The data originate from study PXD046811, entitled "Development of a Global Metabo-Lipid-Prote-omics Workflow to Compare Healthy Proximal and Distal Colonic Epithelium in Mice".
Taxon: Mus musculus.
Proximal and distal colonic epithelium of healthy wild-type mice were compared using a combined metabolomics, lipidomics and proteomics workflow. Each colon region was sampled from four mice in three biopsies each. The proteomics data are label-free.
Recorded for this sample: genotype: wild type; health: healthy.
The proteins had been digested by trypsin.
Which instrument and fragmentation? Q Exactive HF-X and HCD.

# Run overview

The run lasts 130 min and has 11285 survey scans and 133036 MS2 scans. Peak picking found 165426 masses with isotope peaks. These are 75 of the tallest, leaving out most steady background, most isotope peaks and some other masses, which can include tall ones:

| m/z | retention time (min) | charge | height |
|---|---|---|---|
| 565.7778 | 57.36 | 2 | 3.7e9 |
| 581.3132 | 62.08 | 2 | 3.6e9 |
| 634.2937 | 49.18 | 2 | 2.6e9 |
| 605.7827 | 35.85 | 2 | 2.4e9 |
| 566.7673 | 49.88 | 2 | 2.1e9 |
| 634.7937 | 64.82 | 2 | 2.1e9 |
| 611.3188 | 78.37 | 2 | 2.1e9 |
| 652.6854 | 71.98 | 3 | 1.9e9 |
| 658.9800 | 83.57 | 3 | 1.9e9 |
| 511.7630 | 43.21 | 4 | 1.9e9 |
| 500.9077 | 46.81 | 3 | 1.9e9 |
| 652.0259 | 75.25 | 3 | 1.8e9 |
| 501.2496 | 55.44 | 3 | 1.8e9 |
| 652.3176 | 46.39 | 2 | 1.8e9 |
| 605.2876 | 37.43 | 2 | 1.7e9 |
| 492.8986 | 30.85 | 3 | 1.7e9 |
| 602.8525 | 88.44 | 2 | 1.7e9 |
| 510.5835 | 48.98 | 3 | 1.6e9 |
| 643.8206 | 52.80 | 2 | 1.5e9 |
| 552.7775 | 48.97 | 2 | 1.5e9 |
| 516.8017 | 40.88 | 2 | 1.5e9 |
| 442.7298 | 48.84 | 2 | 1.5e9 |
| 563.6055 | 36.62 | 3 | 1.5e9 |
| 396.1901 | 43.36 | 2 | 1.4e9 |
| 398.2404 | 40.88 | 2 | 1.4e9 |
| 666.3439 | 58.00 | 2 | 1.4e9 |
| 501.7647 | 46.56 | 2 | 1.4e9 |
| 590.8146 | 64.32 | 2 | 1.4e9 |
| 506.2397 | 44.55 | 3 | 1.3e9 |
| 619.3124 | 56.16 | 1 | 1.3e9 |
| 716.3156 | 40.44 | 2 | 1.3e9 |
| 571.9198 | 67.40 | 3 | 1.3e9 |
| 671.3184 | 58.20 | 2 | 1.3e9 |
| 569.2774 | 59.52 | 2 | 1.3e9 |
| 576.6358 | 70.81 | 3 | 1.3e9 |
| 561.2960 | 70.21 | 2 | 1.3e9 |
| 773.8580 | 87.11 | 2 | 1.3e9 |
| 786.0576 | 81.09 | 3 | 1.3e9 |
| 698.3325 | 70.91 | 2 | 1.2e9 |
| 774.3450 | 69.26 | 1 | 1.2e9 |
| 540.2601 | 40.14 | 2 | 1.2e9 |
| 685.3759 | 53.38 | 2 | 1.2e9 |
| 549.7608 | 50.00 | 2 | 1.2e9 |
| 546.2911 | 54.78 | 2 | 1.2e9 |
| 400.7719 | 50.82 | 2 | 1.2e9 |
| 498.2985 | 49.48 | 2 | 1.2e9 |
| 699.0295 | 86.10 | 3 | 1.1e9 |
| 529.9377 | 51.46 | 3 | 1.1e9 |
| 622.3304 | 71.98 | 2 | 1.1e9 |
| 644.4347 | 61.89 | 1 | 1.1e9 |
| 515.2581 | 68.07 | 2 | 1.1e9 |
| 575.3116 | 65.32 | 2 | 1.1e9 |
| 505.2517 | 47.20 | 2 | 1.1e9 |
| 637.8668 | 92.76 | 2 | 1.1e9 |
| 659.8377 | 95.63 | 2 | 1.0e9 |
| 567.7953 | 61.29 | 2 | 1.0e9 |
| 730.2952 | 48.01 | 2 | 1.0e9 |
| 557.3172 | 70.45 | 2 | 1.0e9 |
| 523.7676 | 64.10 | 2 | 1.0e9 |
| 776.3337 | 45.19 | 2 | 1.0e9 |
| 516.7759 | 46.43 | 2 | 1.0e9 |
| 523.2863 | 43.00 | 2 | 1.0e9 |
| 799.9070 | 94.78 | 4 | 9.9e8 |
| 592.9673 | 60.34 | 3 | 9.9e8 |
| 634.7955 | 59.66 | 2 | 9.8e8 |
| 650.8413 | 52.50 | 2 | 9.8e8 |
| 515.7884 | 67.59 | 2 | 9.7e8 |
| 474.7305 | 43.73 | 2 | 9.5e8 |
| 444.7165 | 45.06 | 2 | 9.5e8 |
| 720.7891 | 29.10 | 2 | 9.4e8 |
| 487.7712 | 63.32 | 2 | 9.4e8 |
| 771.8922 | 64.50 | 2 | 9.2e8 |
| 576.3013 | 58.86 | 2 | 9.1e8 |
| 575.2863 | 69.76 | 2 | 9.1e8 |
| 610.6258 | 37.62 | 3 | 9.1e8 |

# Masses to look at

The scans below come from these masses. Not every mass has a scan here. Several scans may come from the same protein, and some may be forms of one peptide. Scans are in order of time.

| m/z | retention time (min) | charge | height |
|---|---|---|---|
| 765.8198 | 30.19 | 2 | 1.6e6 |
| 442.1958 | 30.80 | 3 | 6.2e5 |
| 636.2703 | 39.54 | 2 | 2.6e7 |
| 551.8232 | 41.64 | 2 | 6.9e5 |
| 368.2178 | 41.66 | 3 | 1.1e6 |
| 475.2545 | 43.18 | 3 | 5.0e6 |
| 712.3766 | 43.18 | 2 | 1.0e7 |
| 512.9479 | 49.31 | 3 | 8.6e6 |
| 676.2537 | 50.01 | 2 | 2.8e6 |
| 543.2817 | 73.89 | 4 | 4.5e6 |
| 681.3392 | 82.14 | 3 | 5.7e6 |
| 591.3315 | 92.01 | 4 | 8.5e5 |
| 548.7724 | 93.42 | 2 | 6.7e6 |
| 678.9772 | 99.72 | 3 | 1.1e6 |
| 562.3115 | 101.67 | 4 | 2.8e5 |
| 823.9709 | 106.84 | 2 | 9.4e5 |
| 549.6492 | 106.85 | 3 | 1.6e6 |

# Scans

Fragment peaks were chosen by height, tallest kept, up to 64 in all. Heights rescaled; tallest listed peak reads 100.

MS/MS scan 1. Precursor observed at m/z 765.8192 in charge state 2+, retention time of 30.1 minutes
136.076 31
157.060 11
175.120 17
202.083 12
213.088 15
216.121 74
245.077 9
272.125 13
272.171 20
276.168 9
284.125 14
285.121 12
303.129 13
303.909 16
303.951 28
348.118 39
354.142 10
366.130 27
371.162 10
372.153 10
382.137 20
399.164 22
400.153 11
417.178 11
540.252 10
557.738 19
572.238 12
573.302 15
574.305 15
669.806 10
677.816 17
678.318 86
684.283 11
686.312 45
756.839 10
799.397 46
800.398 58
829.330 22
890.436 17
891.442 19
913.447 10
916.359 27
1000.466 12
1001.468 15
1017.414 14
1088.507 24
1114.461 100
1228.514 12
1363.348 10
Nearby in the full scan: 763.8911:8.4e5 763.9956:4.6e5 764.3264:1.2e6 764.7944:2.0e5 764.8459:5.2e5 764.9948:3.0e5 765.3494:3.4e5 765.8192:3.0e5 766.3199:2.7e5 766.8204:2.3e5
Peak assignments: y10 = 1114.461 | DSY-H2O internal = 348.118 | imm. Y = 136.076 | DSY internal = 366.130 | y8 = 916.359 | b5-H2O = 399.164 | y7 = 829.330 | y10++ = 557.738 | y1 = 175.120 | y9 = 1017.414 | b4 = 303.129 | b3 = 202.083 | b4-H2O = 285.121 | y11 = 1228.514 | b5-NH3 = 400.153 | b5 = 417.178 | b8-H2O = 684.283 | y4 = 540.252
Leading candidate: SGGTNPTSSDSYSDR (very strong)

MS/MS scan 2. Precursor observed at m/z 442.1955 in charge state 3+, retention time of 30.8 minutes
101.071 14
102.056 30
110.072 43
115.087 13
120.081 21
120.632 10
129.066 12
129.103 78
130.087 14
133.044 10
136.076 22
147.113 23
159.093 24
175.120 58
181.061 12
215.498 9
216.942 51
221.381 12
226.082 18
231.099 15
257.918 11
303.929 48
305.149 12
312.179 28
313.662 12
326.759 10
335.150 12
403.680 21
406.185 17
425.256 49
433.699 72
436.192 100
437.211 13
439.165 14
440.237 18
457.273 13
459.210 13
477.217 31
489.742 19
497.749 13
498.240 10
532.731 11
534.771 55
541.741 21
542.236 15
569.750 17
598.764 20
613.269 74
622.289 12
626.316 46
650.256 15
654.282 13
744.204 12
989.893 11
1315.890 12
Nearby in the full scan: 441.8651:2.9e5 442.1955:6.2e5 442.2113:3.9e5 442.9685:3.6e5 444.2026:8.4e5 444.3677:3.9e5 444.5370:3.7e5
Peak assignments: prec-H2O+++ = 436.192 | y1 = 175.120 | y7++ = 477.217 | imm. E = 102.056 | y8++ = 541.741 | imm. F = 120.081 | y6++ = 403.680 | y9++ = 598.764 | b2-NH3 = 226.082 | y3 = 406.185 | y5 = 650.256 | a1 = 101.071 | y2 = 335.150 | y8-H2O++ = 532.731 | imm. C(cam) = 133.044
Leading candidate: QNEFRDEAC[+57.0215]R (very strong)

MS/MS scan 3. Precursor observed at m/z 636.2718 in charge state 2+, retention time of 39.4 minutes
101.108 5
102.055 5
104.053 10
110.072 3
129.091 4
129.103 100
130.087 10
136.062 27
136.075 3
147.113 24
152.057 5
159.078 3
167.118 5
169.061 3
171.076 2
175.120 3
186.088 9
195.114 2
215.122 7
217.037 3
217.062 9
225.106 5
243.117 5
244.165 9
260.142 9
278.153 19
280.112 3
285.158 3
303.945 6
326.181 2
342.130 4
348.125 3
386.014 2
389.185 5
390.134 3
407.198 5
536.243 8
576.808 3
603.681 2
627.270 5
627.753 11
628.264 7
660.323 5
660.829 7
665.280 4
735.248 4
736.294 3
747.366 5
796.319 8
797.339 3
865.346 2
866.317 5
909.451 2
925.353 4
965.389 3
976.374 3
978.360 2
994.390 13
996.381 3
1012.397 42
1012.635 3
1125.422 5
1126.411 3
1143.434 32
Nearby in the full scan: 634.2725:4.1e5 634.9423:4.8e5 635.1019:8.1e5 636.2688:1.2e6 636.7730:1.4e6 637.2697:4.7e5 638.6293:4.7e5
Peak assignments: y1-H2O = 129.103 | y8 = 1012.397 | y9 = 1143.434 | y1 = 147.113 | y2 = 278.153 | b8 = 994.390 | prec-NH3++ = 627.753 | imm. M = 104.053 | y1-NH3 = 130.087 | b2 = 260.142 | y6 = 796.319 | y4 = 536.243 | b9 = 1125.422 | b2-NH3 = 243.117 | y3-H2O = 389.185 | y3 = 407.198 | a1 = 101.108 | imm. E = 102.055 | prec-H2O++ = 627.270 | y5 = 665.280 | y7 = 925.353 | MSE internal = 348.125 | y9-NH3 = 1126.411 | b8-H2O = 976.374 | b6 = 736.294 | EME internal = 390.134 | b7 = 865.346
Leading candidate: KMSEMEEEMK (very strong)

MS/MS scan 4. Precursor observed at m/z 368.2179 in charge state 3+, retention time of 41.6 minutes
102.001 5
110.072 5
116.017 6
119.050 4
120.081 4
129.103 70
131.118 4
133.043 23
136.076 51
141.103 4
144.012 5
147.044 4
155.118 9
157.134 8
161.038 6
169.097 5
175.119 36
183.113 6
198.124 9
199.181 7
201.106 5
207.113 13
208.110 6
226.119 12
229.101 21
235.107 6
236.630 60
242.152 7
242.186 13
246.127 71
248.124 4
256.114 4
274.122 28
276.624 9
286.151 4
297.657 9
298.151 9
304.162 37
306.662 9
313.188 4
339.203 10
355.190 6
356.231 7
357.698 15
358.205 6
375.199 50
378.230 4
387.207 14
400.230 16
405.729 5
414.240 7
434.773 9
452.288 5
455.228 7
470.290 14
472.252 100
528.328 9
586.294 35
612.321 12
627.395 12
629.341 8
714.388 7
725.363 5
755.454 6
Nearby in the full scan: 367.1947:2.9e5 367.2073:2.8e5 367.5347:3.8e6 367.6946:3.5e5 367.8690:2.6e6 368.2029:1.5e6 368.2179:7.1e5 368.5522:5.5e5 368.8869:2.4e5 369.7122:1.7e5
Peak assignments: imm. Y = 136.076 | y1 = 175.119 | y3 = 400.230 | y8++ = 470.290 | a2 = 207.113 | y5 = 627.395 | y7++ = 434.773 | y4 = 528.328 | b2 = 235.107 | y6 = 755.454 | y2-NH3 = 286.151 | y6++ = 378.230
Leading candidate: YALQVKPQR (very strong)
Probably mixed in: C[+57.0215]LIKNPAER (3+), giving b2 = 274.122 | y2 = 304.162 | y3 = 375.199 | b3 = 387.207 | y4 = 472.252 | y5 = 586.294 | b5 = 629.341 | y6 = 714.388

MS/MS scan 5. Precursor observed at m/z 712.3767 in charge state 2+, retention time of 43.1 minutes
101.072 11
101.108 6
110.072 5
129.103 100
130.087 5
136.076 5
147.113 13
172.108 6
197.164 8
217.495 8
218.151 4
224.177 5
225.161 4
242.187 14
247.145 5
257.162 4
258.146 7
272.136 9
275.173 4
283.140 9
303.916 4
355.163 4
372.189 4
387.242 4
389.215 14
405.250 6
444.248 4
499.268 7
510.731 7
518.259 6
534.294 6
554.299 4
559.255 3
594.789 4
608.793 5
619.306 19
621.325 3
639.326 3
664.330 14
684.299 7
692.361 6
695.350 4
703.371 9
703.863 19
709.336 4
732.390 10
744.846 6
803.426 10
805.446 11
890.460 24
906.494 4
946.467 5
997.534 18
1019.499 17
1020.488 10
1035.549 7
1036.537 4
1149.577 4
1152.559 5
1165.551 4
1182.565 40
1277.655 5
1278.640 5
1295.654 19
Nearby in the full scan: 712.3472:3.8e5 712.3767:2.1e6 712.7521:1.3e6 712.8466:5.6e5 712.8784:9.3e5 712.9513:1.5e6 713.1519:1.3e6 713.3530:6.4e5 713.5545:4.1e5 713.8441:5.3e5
Peak assignments: y1-H2O = 129.103 | y10 = 1182.565 | y8 = 890.460 | prec-NH3++ = 703.863 | y5 = 619.306 | y11 = 1295.654 | y9 = 1019.499 | b2 = 242.187 | y3 = 389.215 | y1 = 147.113 | imm. Q = 101.072 | b7 = 805.446 | y6 = 732.390 | y7 = 803.426 | prec-H2O++ = 703.371 | y2-NH3 = 258.146 | a1 = 101.108 | y4 = 518.259 | b4 = 534.294 | b3 = 405.250 | b6 = 692.361 | y1-NH3 = 130.087 | b2-H2O = 224.177 | imm. Y = 136.076 | b3-H2O = 387.242 | y3-NH3 = 372.189 | b10 = 1149.577 | b8 = 906.494 | y2 = 275.173 | b2-NH3 = 225.161 | y2-H2O = 257.162 | b5 = 621.325 | b11++ = 639.326
Leading candidate: KLYESALTENQK (very strong)

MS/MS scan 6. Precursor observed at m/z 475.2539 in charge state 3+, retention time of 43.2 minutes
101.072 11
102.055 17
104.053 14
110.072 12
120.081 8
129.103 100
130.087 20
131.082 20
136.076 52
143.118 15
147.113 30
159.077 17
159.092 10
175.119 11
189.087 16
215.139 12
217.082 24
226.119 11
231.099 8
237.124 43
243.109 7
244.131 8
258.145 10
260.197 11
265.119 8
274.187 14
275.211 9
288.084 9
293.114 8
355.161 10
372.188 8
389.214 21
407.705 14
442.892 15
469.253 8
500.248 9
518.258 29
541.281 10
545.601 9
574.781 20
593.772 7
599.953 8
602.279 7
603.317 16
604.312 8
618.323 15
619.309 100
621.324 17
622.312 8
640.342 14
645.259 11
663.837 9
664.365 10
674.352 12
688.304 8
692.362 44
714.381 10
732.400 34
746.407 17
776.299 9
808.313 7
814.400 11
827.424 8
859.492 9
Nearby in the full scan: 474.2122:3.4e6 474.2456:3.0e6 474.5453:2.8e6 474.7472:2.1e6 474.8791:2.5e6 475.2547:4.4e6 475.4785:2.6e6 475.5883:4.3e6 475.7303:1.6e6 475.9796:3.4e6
Same neutral mass as scan 5, at another charge and at about the same time. Shared peaks include that scan's b5, b6, y1, y3, y4, y5 and y6.
Peak assignments: y5 = 619.309 | y1-H2O = 129.103 | imm. Y = 136.076 | b6 = 692.362 | y6 = 732.400 | y1 = 147.113 | y4 = 518.258 | y3 = 389.214 | y1-NH3 = 130.087 | imm. E = 102.055 | b5 = 621.324 | b5-H2O = 603.317 | b6-H2O = 674.352 | imm. Q = 101.072 | a6 = 664.365 | y6-H2O = 714.381 | y2-NH3 = 258.145 | y4-H2O = 500.248 | prec-H2O+++ = 469.253 | y3-NH3 = 372.188 | y5-NH3 = 602.279
Leading candidate: KLYESALTENQK (very strong)

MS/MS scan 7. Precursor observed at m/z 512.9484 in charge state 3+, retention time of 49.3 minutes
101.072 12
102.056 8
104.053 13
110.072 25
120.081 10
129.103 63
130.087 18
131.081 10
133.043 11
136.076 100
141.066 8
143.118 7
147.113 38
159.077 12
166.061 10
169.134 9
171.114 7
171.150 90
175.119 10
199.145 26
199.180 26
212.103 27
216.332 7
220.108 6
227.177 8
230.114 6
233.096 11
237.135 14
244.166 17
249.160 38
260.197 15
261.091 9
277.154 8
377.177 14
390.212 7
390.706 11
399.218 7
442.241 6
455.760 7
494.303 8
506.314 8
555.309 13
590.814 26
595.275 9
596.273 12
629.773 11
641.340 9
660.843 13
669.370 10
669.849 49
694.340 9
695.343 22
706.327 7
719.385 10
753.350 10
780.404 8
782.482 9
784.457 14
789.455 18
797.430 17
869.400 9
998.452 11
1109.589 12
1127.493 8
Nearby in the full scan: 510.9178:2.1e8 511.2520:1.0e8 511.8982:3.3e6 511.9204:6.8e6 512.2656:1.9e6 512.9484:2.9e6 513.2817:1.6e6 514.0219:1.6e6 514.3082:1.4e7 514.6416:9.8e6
Peak assignments: imm. Y = 136.076 | a2 = 171.150 | y1-H2O = 129.103 | y13++ = 669.849 | y1 = 147.113 | GTA-H2O internal = 212.103 | y11++ = 590.814 | b2 = 199.145 | y1-NH3 = 130.087 | y2 = 260.197 | y13-H2O++ = 660.843 | y10 = 1109.589 | y14++ = 719.385 | y12++ = 641.340 | imm. E = 102.056 | y4 = 494.303 | GTA internal = 230.114
Leading candidate: VVGTAGSDEKVAYLK (very strong)

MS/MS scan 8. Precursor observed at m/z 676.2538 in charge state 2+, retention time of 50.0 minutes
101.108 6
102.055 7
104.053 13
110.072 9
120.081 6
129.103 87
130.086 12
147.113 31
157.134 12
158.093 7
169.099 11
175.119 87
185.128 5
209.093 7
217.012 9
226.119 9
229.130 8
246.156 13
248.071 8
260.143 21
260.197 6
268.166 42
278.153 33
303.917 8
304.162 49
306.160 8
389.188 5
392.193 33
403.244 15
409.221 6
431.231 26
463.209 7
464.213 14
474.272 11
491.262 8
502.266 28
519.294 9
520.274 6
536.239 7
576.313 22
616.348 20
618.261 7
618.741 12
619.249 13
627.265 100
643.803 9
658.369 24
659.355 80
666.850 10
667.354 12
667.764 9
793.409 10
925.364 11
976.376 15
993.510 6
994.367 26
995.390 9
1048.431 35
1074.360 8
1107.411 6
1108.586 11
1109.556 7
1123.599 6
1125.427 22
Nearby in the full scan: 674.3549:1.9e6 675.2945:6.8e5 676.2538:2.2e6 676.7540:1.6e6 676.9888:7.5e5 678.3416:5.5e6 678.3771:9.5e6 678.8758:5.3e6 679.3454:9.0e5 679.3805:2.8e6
Against scan 3, the neutral mass is about 79.96 Da heavier. Recurring here: scan 3's b2, y1, y2, y4 and y7. Moved by the same mass: that scan's b8 to 1074.360.
Peak assignments: prec-H3PO4++ = 627.265 | y1-H2O = 129.103 | y2 = 278.153 | y1 = 147.113 | y9-H3PO4 = 1125.427 | b2 = 260.143 | b8-H3PO4 = 976.376 | imm. M = 104.053 | y1-NH3 = 130.086 | y7 = 925.364 | b8 = 1074.360 | imm. E = 102.055 | y4 = 536.239 | b9-H3PO4 = 1107.411 | a1 = 101.108 | y3-H2O = 389.188
Leading candidate: KMS[+79.9663]EMEEEMK (strong)

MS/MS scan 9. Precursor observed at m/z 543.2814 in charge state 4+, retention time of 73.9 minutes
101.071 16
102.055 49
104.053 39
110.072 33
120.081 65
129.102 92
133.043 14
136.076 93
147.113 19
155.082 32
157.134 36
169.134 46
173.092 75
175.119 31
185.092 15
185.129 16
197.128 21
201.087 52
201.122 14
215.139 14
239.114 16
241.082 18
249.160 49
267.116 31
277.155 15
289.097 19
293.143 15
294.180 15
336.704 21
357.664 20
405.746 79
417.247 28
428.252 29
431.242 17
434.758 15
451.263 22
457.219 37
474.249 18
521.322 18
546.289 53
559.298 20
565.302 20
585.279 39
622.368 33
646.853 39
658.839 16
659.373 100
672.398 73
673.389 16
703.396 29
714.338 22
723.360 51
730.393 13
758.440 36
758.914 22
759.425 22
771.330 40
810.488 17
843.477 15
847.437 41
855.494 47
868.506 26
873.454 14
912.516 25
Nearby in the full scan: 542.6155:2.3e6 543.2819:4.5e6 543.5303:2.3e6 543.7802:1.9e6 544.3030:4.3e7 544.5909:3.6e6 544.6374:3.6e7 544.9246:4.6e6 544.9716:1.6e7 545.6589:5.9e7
Peak assignments: imm. Y = 136.076 | y1-H2O = 129.102 | a2 = 173.092 | imm. F = 120.081 | b2 = 201.087 | imm. E = 102.055 | y15++ = 847.437 | y12++ = 646.853 | y5 = 622.368 | y13++ = 703.396 | y14-NH3++ = 758.914 | y15+++ = 565.302 | y1 = 147.113 | y4 = 521.322 | imm. Q = 101.071 | imm. C(cam) = 133.043
Leading candidate: AEYLC[+57.0215]QIGDKEGALTAFRK (strong)

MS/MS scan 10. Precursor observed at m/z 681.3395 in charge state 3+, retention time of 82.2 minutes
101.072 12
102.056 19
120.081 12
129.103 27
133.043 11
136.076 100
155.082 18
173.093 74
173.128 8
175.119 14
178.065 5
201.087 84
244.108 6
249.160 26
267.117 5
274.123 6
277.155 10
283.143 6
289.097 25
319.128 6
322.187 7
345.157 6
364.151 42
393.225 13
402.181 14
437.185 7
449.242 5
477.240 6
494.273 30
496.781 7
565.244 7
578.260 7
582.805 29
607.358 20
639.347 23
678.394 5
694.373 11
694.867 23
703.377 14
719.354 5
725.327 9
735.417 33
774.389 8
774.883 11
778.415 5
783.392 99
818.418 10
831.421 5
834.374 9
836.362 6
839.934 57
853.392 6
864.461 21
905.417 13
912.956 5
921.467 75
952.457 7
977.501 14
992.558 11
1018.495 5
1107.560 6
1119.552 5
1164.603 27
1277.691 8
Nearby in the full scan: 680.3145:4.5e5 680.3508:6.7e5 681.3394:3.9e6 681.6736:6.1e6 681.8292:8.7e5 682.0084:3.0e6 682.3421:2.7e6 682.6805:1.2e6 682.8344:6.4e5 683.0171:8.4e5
Relative to scan 9, the neutral mass is about 128.10 Da lighter. The peaks in common include scan 9's b2. Shifted by that mass, divided by the ion's charge: scan 9's y4 to 393.225 (y3 here), y5 to 494.273 (y4 here), y12++ to 582.805 (y11++ here), y13++ to 639.347 (y12++ here), y15++ to 783.392 (y14++ here).
Peak assignments: imm. Y = 136.076 | y14++ = 783.392 | b2 = 201.087 | y16++ = 921.467 | a2 = 173.093 | y15++ = 839.934 | b3 = 364.151 | y7 = 735.417 | y4 = 494.273 | y11++ = 582.805 | y11 = 1164.603 | YL-CO internal = 249.160 | C[+57.0215]Q internal = 289.097 | y12++ = 639.347 | y13-NH3++ = 694.867 | y8 = 864.461 | y5 = 607.358 | imm. E = 102.056 | y13++ = 703.377 | LC[+57.0215]Q internal = 402.181 | y1 = 175.119 | y3 = 393.225 | imm. Q = 101.072 | imm. F = 120.081 | imm. C(cam) = 133.043 | y9 = 992.558 | y13-H2O++ = 694.373 | YL internal = 277.155 | y14-H2O++ = 774.389 | y12 = 1277.691 | y2 = 322.187 | YLC[+57.0215] internal = 437.185 | y9++ = 496.781 | YLC[+57.0215]Q internal = 565.244 | b4 = 477.240 | LC[+57.0215] internal = 274.123 | y6 = 678.394 | y16-NH3++ = 912.956 | y15-NH3++ = 831.421 | a4 = 449.242
Leading candidate: AEYLC[+57.0215]QIGDKEGALTAFR (very strong)
Probably mixed in: GWTLADADVVC[+57.0215]R (2+), giving b2 = 244.108 | b3 = 345.157 | y6 = 719.354 | y7 = 834.374 | y8 = 905.417 | y9 = 1018.495 | y10 = 1119.552

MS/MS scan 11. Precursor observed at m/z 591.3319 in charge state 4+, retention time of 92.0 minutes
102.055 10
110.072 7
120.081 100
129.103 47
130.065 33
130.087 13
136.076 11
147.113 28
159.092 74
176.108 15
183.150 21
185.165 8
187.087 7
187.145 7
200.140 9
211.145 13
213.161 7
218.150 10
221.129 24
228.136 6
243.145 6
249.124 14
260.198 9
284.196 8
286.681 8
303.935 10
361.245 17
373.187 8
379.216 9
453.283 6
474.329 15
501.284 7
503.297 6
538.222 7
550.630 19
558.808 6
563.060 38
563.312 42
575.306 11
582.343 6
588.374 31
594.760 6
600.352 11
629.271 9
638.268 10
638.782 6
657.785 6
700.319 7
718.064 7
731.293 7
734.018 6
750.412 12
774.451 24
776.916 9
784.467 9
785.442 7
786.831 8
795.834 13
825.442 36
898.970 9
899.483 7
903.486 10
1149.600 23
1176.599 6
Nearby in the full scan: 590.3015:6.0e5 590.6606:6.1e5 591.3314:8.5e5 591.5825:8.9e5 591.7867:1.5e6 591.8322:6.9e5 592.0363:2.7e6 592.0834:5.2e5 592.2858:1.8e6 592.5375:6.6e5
Peak assignments: imm. F = 120.081 | y1-H2O = 129.103 | y20++++ M+1 = 563.312 | y20++++ = 563.060 | y15++ = 825.442 | y1 = 147.113 | y10 = 1149.600 | a2 = 183.150 | y15+++ = 550.630 | y1-NH3 = 130.087 | b2 = 211.145 | y20+++ = 750.412 | y10++ = 575.306 | imm. Y = 136.076 | PLNKF internal = 600.352 | imm. E = 102.055 | y2 = 218.150 | y14++ = 776.916 | y16++ = 898.970 | y2-H2O = 200.140 | PGFA internal = 373.187 | y19+++ = 718.064 | PGFAK internal = 501.284 | PLNK internal = 453.283 | LNKF internal = 503.297
Leading candidate: LPLNKFPGFAKPGMEQYLLAK (strong)
Probably mixed in: FTDDDKTDHLSWEWNLTIK (4+), giving b2 = 249.124 | y2 = 260.198 | y3 = 361.245 | y4 = 474.329 | y5 = 588.374 | y6 = 774.451

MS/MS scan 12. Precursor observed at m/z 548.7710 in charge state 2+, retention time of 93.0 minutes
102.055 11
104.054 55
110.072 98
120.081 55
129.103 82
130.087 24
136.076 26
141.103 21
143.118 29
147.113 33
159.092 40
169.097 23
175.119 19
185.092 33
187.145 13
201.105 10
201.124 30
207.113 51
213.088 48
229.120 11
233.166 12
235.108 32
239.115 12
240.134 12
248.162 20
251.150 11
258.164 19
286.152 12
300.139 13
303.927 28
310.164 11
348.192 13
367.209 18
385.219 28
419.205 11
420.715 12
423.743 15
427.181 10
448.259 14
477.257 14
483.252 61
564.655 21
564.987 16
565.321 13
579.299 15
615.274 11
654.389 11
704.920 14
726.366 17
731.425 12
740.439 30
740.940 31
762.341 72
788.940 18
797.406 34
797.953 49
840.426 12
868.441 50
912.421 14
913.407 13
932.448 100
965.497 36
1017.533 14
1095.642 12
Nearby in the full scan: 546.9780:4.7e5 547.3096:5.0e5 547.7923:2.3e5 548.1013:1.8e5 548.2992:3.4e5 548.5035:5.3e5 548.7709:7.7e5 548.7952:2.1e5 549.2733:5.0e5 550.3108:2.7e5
Peak assignments: y1-H2O = 129.103 | y9++ = 483.252 | imm. M = 104.054 | imm. F = 120.081 | y8 = 868.441 | y9 = 965.497 | y7 = 797.406 | y1 = 147.113 | y1-NH3 = 130.087 | y6 = 726.366 | y5 = 579.299 | y4 = 448.259 | b3 = 300.139 | PAA internal = 240.134 | a2 = 201.105
Leading candidate: MPAAFMGMLK (very strong)
Probably mixed in: FDREVDIGIPDATGRLEILQIHTK (5+), giving y2 = 248.162 | y3 = 385.219 | b3 = 419.205 | b6 = 762.341 | b8 = 932.448

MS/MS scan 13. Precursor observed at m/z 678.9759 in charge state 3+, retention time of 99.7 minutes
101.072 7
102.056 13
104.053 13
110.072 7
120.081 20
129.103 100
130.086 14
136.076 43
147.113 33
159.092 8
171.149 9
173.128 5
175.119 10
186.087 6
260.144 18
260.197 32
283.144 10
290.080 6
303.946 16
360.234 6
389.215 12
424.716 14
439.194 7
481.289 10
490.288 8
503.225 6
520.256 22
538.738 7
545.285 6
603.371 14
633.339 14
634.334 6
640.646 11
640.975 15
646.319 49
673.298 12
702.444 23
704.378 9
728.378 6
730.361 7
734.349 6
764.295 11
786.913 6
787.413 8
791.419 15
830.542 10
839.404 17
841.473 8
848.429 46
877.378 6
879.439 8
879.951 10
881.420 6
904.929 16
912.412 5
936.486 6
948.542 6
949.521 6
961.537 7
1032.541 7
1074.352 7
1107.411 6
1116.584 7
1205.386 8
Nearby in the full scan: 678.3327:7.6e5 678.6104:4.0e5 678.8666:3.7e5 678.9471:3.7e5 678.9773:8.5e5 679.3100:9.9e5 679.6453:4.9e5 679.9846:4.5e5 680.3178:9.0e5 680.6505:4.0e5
Relative to scan 8, the neutral mass is about 683.41 Da heavier. Shared peaks include scan 8's b2, b8 and y1.
Peak assignments: y1-H2O = 129.103 | prec-H3PO4+++ = 646.319 | y1 = 147.113 | y2 = 260.197 | y6 = 702.444 | b2 = 260.144 | y14-H3PO4++ = 839.404 | y15-H3PO4++ = 904.929 | y5 = 603.371 | y1-NH3 = 130.086 | imm. M = 104.053 | imm. E = 102.056 | prec-NH3+++ = 673.298 | y7 = 830.542 | y8++ = 481.289 | y4 = 490.288 | b9 = 1205.386 | b8 = 1074.352 | b9-H3PO4 = 1107.411
Leading candidate: KMS[+79.9663]EMEEEMKVLTELK (strong)

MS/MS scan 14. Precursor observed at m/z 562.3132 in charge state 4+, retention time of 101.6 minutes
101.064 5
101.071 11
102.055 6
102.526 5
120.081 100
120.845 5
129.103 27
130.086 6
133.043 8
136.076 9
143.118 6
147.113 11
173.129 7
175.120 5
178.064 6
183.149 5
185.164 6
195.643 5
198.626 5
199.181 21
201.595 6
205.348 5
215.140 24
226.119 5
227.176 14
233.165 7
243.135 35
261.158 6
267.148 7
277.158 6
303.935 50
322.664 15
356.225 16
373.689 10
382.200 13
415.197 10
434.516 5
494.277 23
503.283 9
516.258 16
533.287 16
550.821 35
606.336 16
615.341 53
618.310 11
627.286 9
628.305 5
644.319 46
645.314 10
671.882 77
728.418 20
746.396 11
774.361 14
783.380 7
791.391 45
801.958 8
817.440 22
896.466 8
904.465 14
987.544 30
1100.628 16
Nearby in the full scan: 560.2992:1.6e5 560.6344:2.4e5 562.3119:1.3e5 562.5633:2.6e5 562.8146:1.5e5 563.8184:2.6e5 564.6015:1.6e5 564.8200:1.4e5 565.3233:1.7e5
Peak assignments: imm. F = 120.081 | y12++ = 671.882 | y11++ = 615.341 | b5 = 644.319 | b6 = 791.391 | y10++ = 550.821 | IE internal = 243.135 | y9 = 987.544 | y1-H2O = 129.103 | IE-CO internal = 215.140 | y9++ = 494.277 | y7 = 817.440 | LI-CO internal = 199.181 | y13++ = 728.418 | y10 = 1100.628 | b4 = 516.258 | b3 = 356.225 | y11-H2O++ = 606.336 | b5++ = 322.664 | b6-NH3 = 774.361 | b7 = 904.465 | LI internal = 227.176 | imm. Q = 101.071 | y6 = 746.396 | y5 = 618.310 | y1 = 147.113 | b5-NH3 = 627.286 | y4 = 503.283 | y14++ = 801.958 | imm. C(cam) = 133.043 | FL-CO internal = 233.165 | y1-NH3 = 130.086 | FL internal = 261.158 | imm. E = 102.055 | b2-NH3 = 226.119
Leading candidate: KNIC[+57.0215]QFLIEIGLAKDDQLK (very strong)

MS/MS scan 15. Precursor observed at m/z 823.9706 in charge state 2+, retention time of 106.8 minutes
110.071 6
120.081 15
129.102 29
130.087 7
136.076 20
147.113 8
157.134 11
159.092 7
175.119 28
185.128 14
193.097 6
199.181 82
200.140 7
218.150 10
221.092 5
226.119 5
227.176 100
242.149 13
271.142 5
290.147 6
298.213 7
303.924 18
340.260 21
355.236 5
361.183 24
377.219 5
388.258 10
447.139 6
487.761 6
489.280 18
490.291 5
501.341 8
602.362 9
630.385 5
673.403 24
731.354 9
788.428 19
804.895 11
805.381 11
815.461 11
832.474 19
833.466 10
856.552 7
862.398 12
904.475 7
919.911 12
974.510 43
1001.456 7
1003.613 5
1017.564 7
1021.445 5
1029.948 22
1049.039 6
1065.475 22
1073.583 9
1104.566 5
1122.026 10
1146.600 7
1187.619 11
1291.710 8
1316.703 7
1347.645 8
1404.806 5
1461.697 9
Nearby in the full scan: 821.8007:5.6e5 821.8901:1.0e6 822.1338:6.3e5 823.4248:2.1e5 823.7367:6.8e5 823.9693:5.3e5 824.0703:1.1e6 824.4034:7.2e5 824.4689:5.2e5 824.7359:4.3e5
Relative to scan 14, this peptide measures about 599.30 Da lighter. Shared peaks include scan 14's b7 and y1. Moved by the same mass: scan 14's y7 to 218.150 (y2 here), y10 to 501.341 (y5 here).
Peak assignments: y1-H2O = 129.102 | imm. F = 120.081 | prec-NH3++ = 815.461 | y2 = 218.150 | y4 = 388.258 | y5 = 501.341 | y1 = 147.113 | y11 = 1291.710 | y2-H2O = 200.140 | b7 = 904.475 | y8 = 856.552 | b8 = 1017.564 | b9 = 1146.600 | y1-NH3 = 130.087 | b11 = 1316.703 | y6 = 630.385 | b2-NH3 = 226.119 | y9 = 1003.613 | y12 = 1404.806
Leading candidate: KNIC[+57.0215]QFLIEIGLAK (very strong)
Probably mixed in: LLLAGYDDFNC[+57.0215]NVWDALKADR (3+), giving y1 = 175.119 | b2 = 227.176 | y2 = 290.147 | b3 = 340.260 | y3 = 361.183 | y4 = 489.280 | y5 = 602.362 | y6 = 673.403 | y7 = 788.428 | y8 = 974.510 | y9 = 1073.583 | y10 = 1187.619 | y11 = 1347.645 | y12 = 1461.697

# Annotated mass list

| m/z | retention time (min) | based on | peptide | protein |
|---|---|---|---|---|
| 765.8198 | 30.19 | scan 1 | SGGTNPTSSDSYSDR | Ppp1r12b |
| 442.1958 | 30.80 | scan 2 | QNEFRDEAC[+57.0215]R | Chchd1 |
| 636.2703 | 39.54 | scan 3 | KMSEMEEEMK | Ppp1r12b |
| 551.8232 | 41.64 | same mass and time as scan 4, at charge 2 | YALQVKPQR | Efl1 |
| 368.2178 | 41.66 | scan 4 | YALQVKPQR | Efl1 |
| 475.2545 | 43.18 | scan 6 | KLYESALTENQK | Ppp1r12b |
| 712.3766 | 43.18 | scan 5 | KLYESALTENQK | Ppp1r12b |
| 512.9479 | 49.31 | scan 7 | VVGTAGSDEKVAYLK | Ptgr1 |
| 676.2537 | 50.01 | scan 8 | KMS[+79.9663]EMEEEMK | Ppp1r12b |
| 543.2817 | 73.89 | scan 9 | AEYLC[+57.0215]QIGDKEGALTAFRK | Psmd6 |
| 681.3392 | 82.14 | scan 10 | AEYLC[+57.0215]QIGDKEGALTAFR | Psmd6 |
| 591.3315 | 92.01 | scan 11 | LPLNKFPGFAKPGMEQYLLAK | Snx9 |
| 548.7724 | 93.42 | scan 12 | MPAAFMGMLK | Ptgr1 |
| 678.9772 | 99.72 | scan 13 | KMS[+79.9663]EMEEEMKVLTELK | Ppp1r12b |
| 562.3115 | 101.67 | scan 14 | KNIC[+57.0215]QFLIEIGLAKDDQLK | Eif1 |
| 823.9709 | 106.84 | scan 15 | KNIC[+57.0215]QFLIEIGLAK | Eif1 |
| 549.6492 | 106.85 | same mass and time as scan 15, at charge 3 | KNIC[+57.0215]QFLIEIGLAK | Eif1 |

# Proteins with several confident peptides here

- Scans 1, 3, 5, 6, 8 and 13: 4 peptides of Protein phosphatase 1 regulatory subunit 12B (Ppp1r12b, Q8BG95). These scans cover residues 833-847, 878-889 and 939-954 of its 976 residues.
- Scans 7 and 12: 2 peptides of Prostaglandin reductase 1 (Ptgr1, Q91YR9). These scans cover residues 169-183 and 309-318 of its 329 residues.
- Scans 9 and 10: 2 peptides of 26S proteasome non-ATPase regulatory subunit 6 (Psmd6, Q99JI4). These scans cover residues 108-126 of its 389 residues.
- Scans 14 and 15: 2 peptides of Eukaryotic translation initiation factor 1 (Eif1, P48024). These scans cover residues 91-109 of its 113 residues.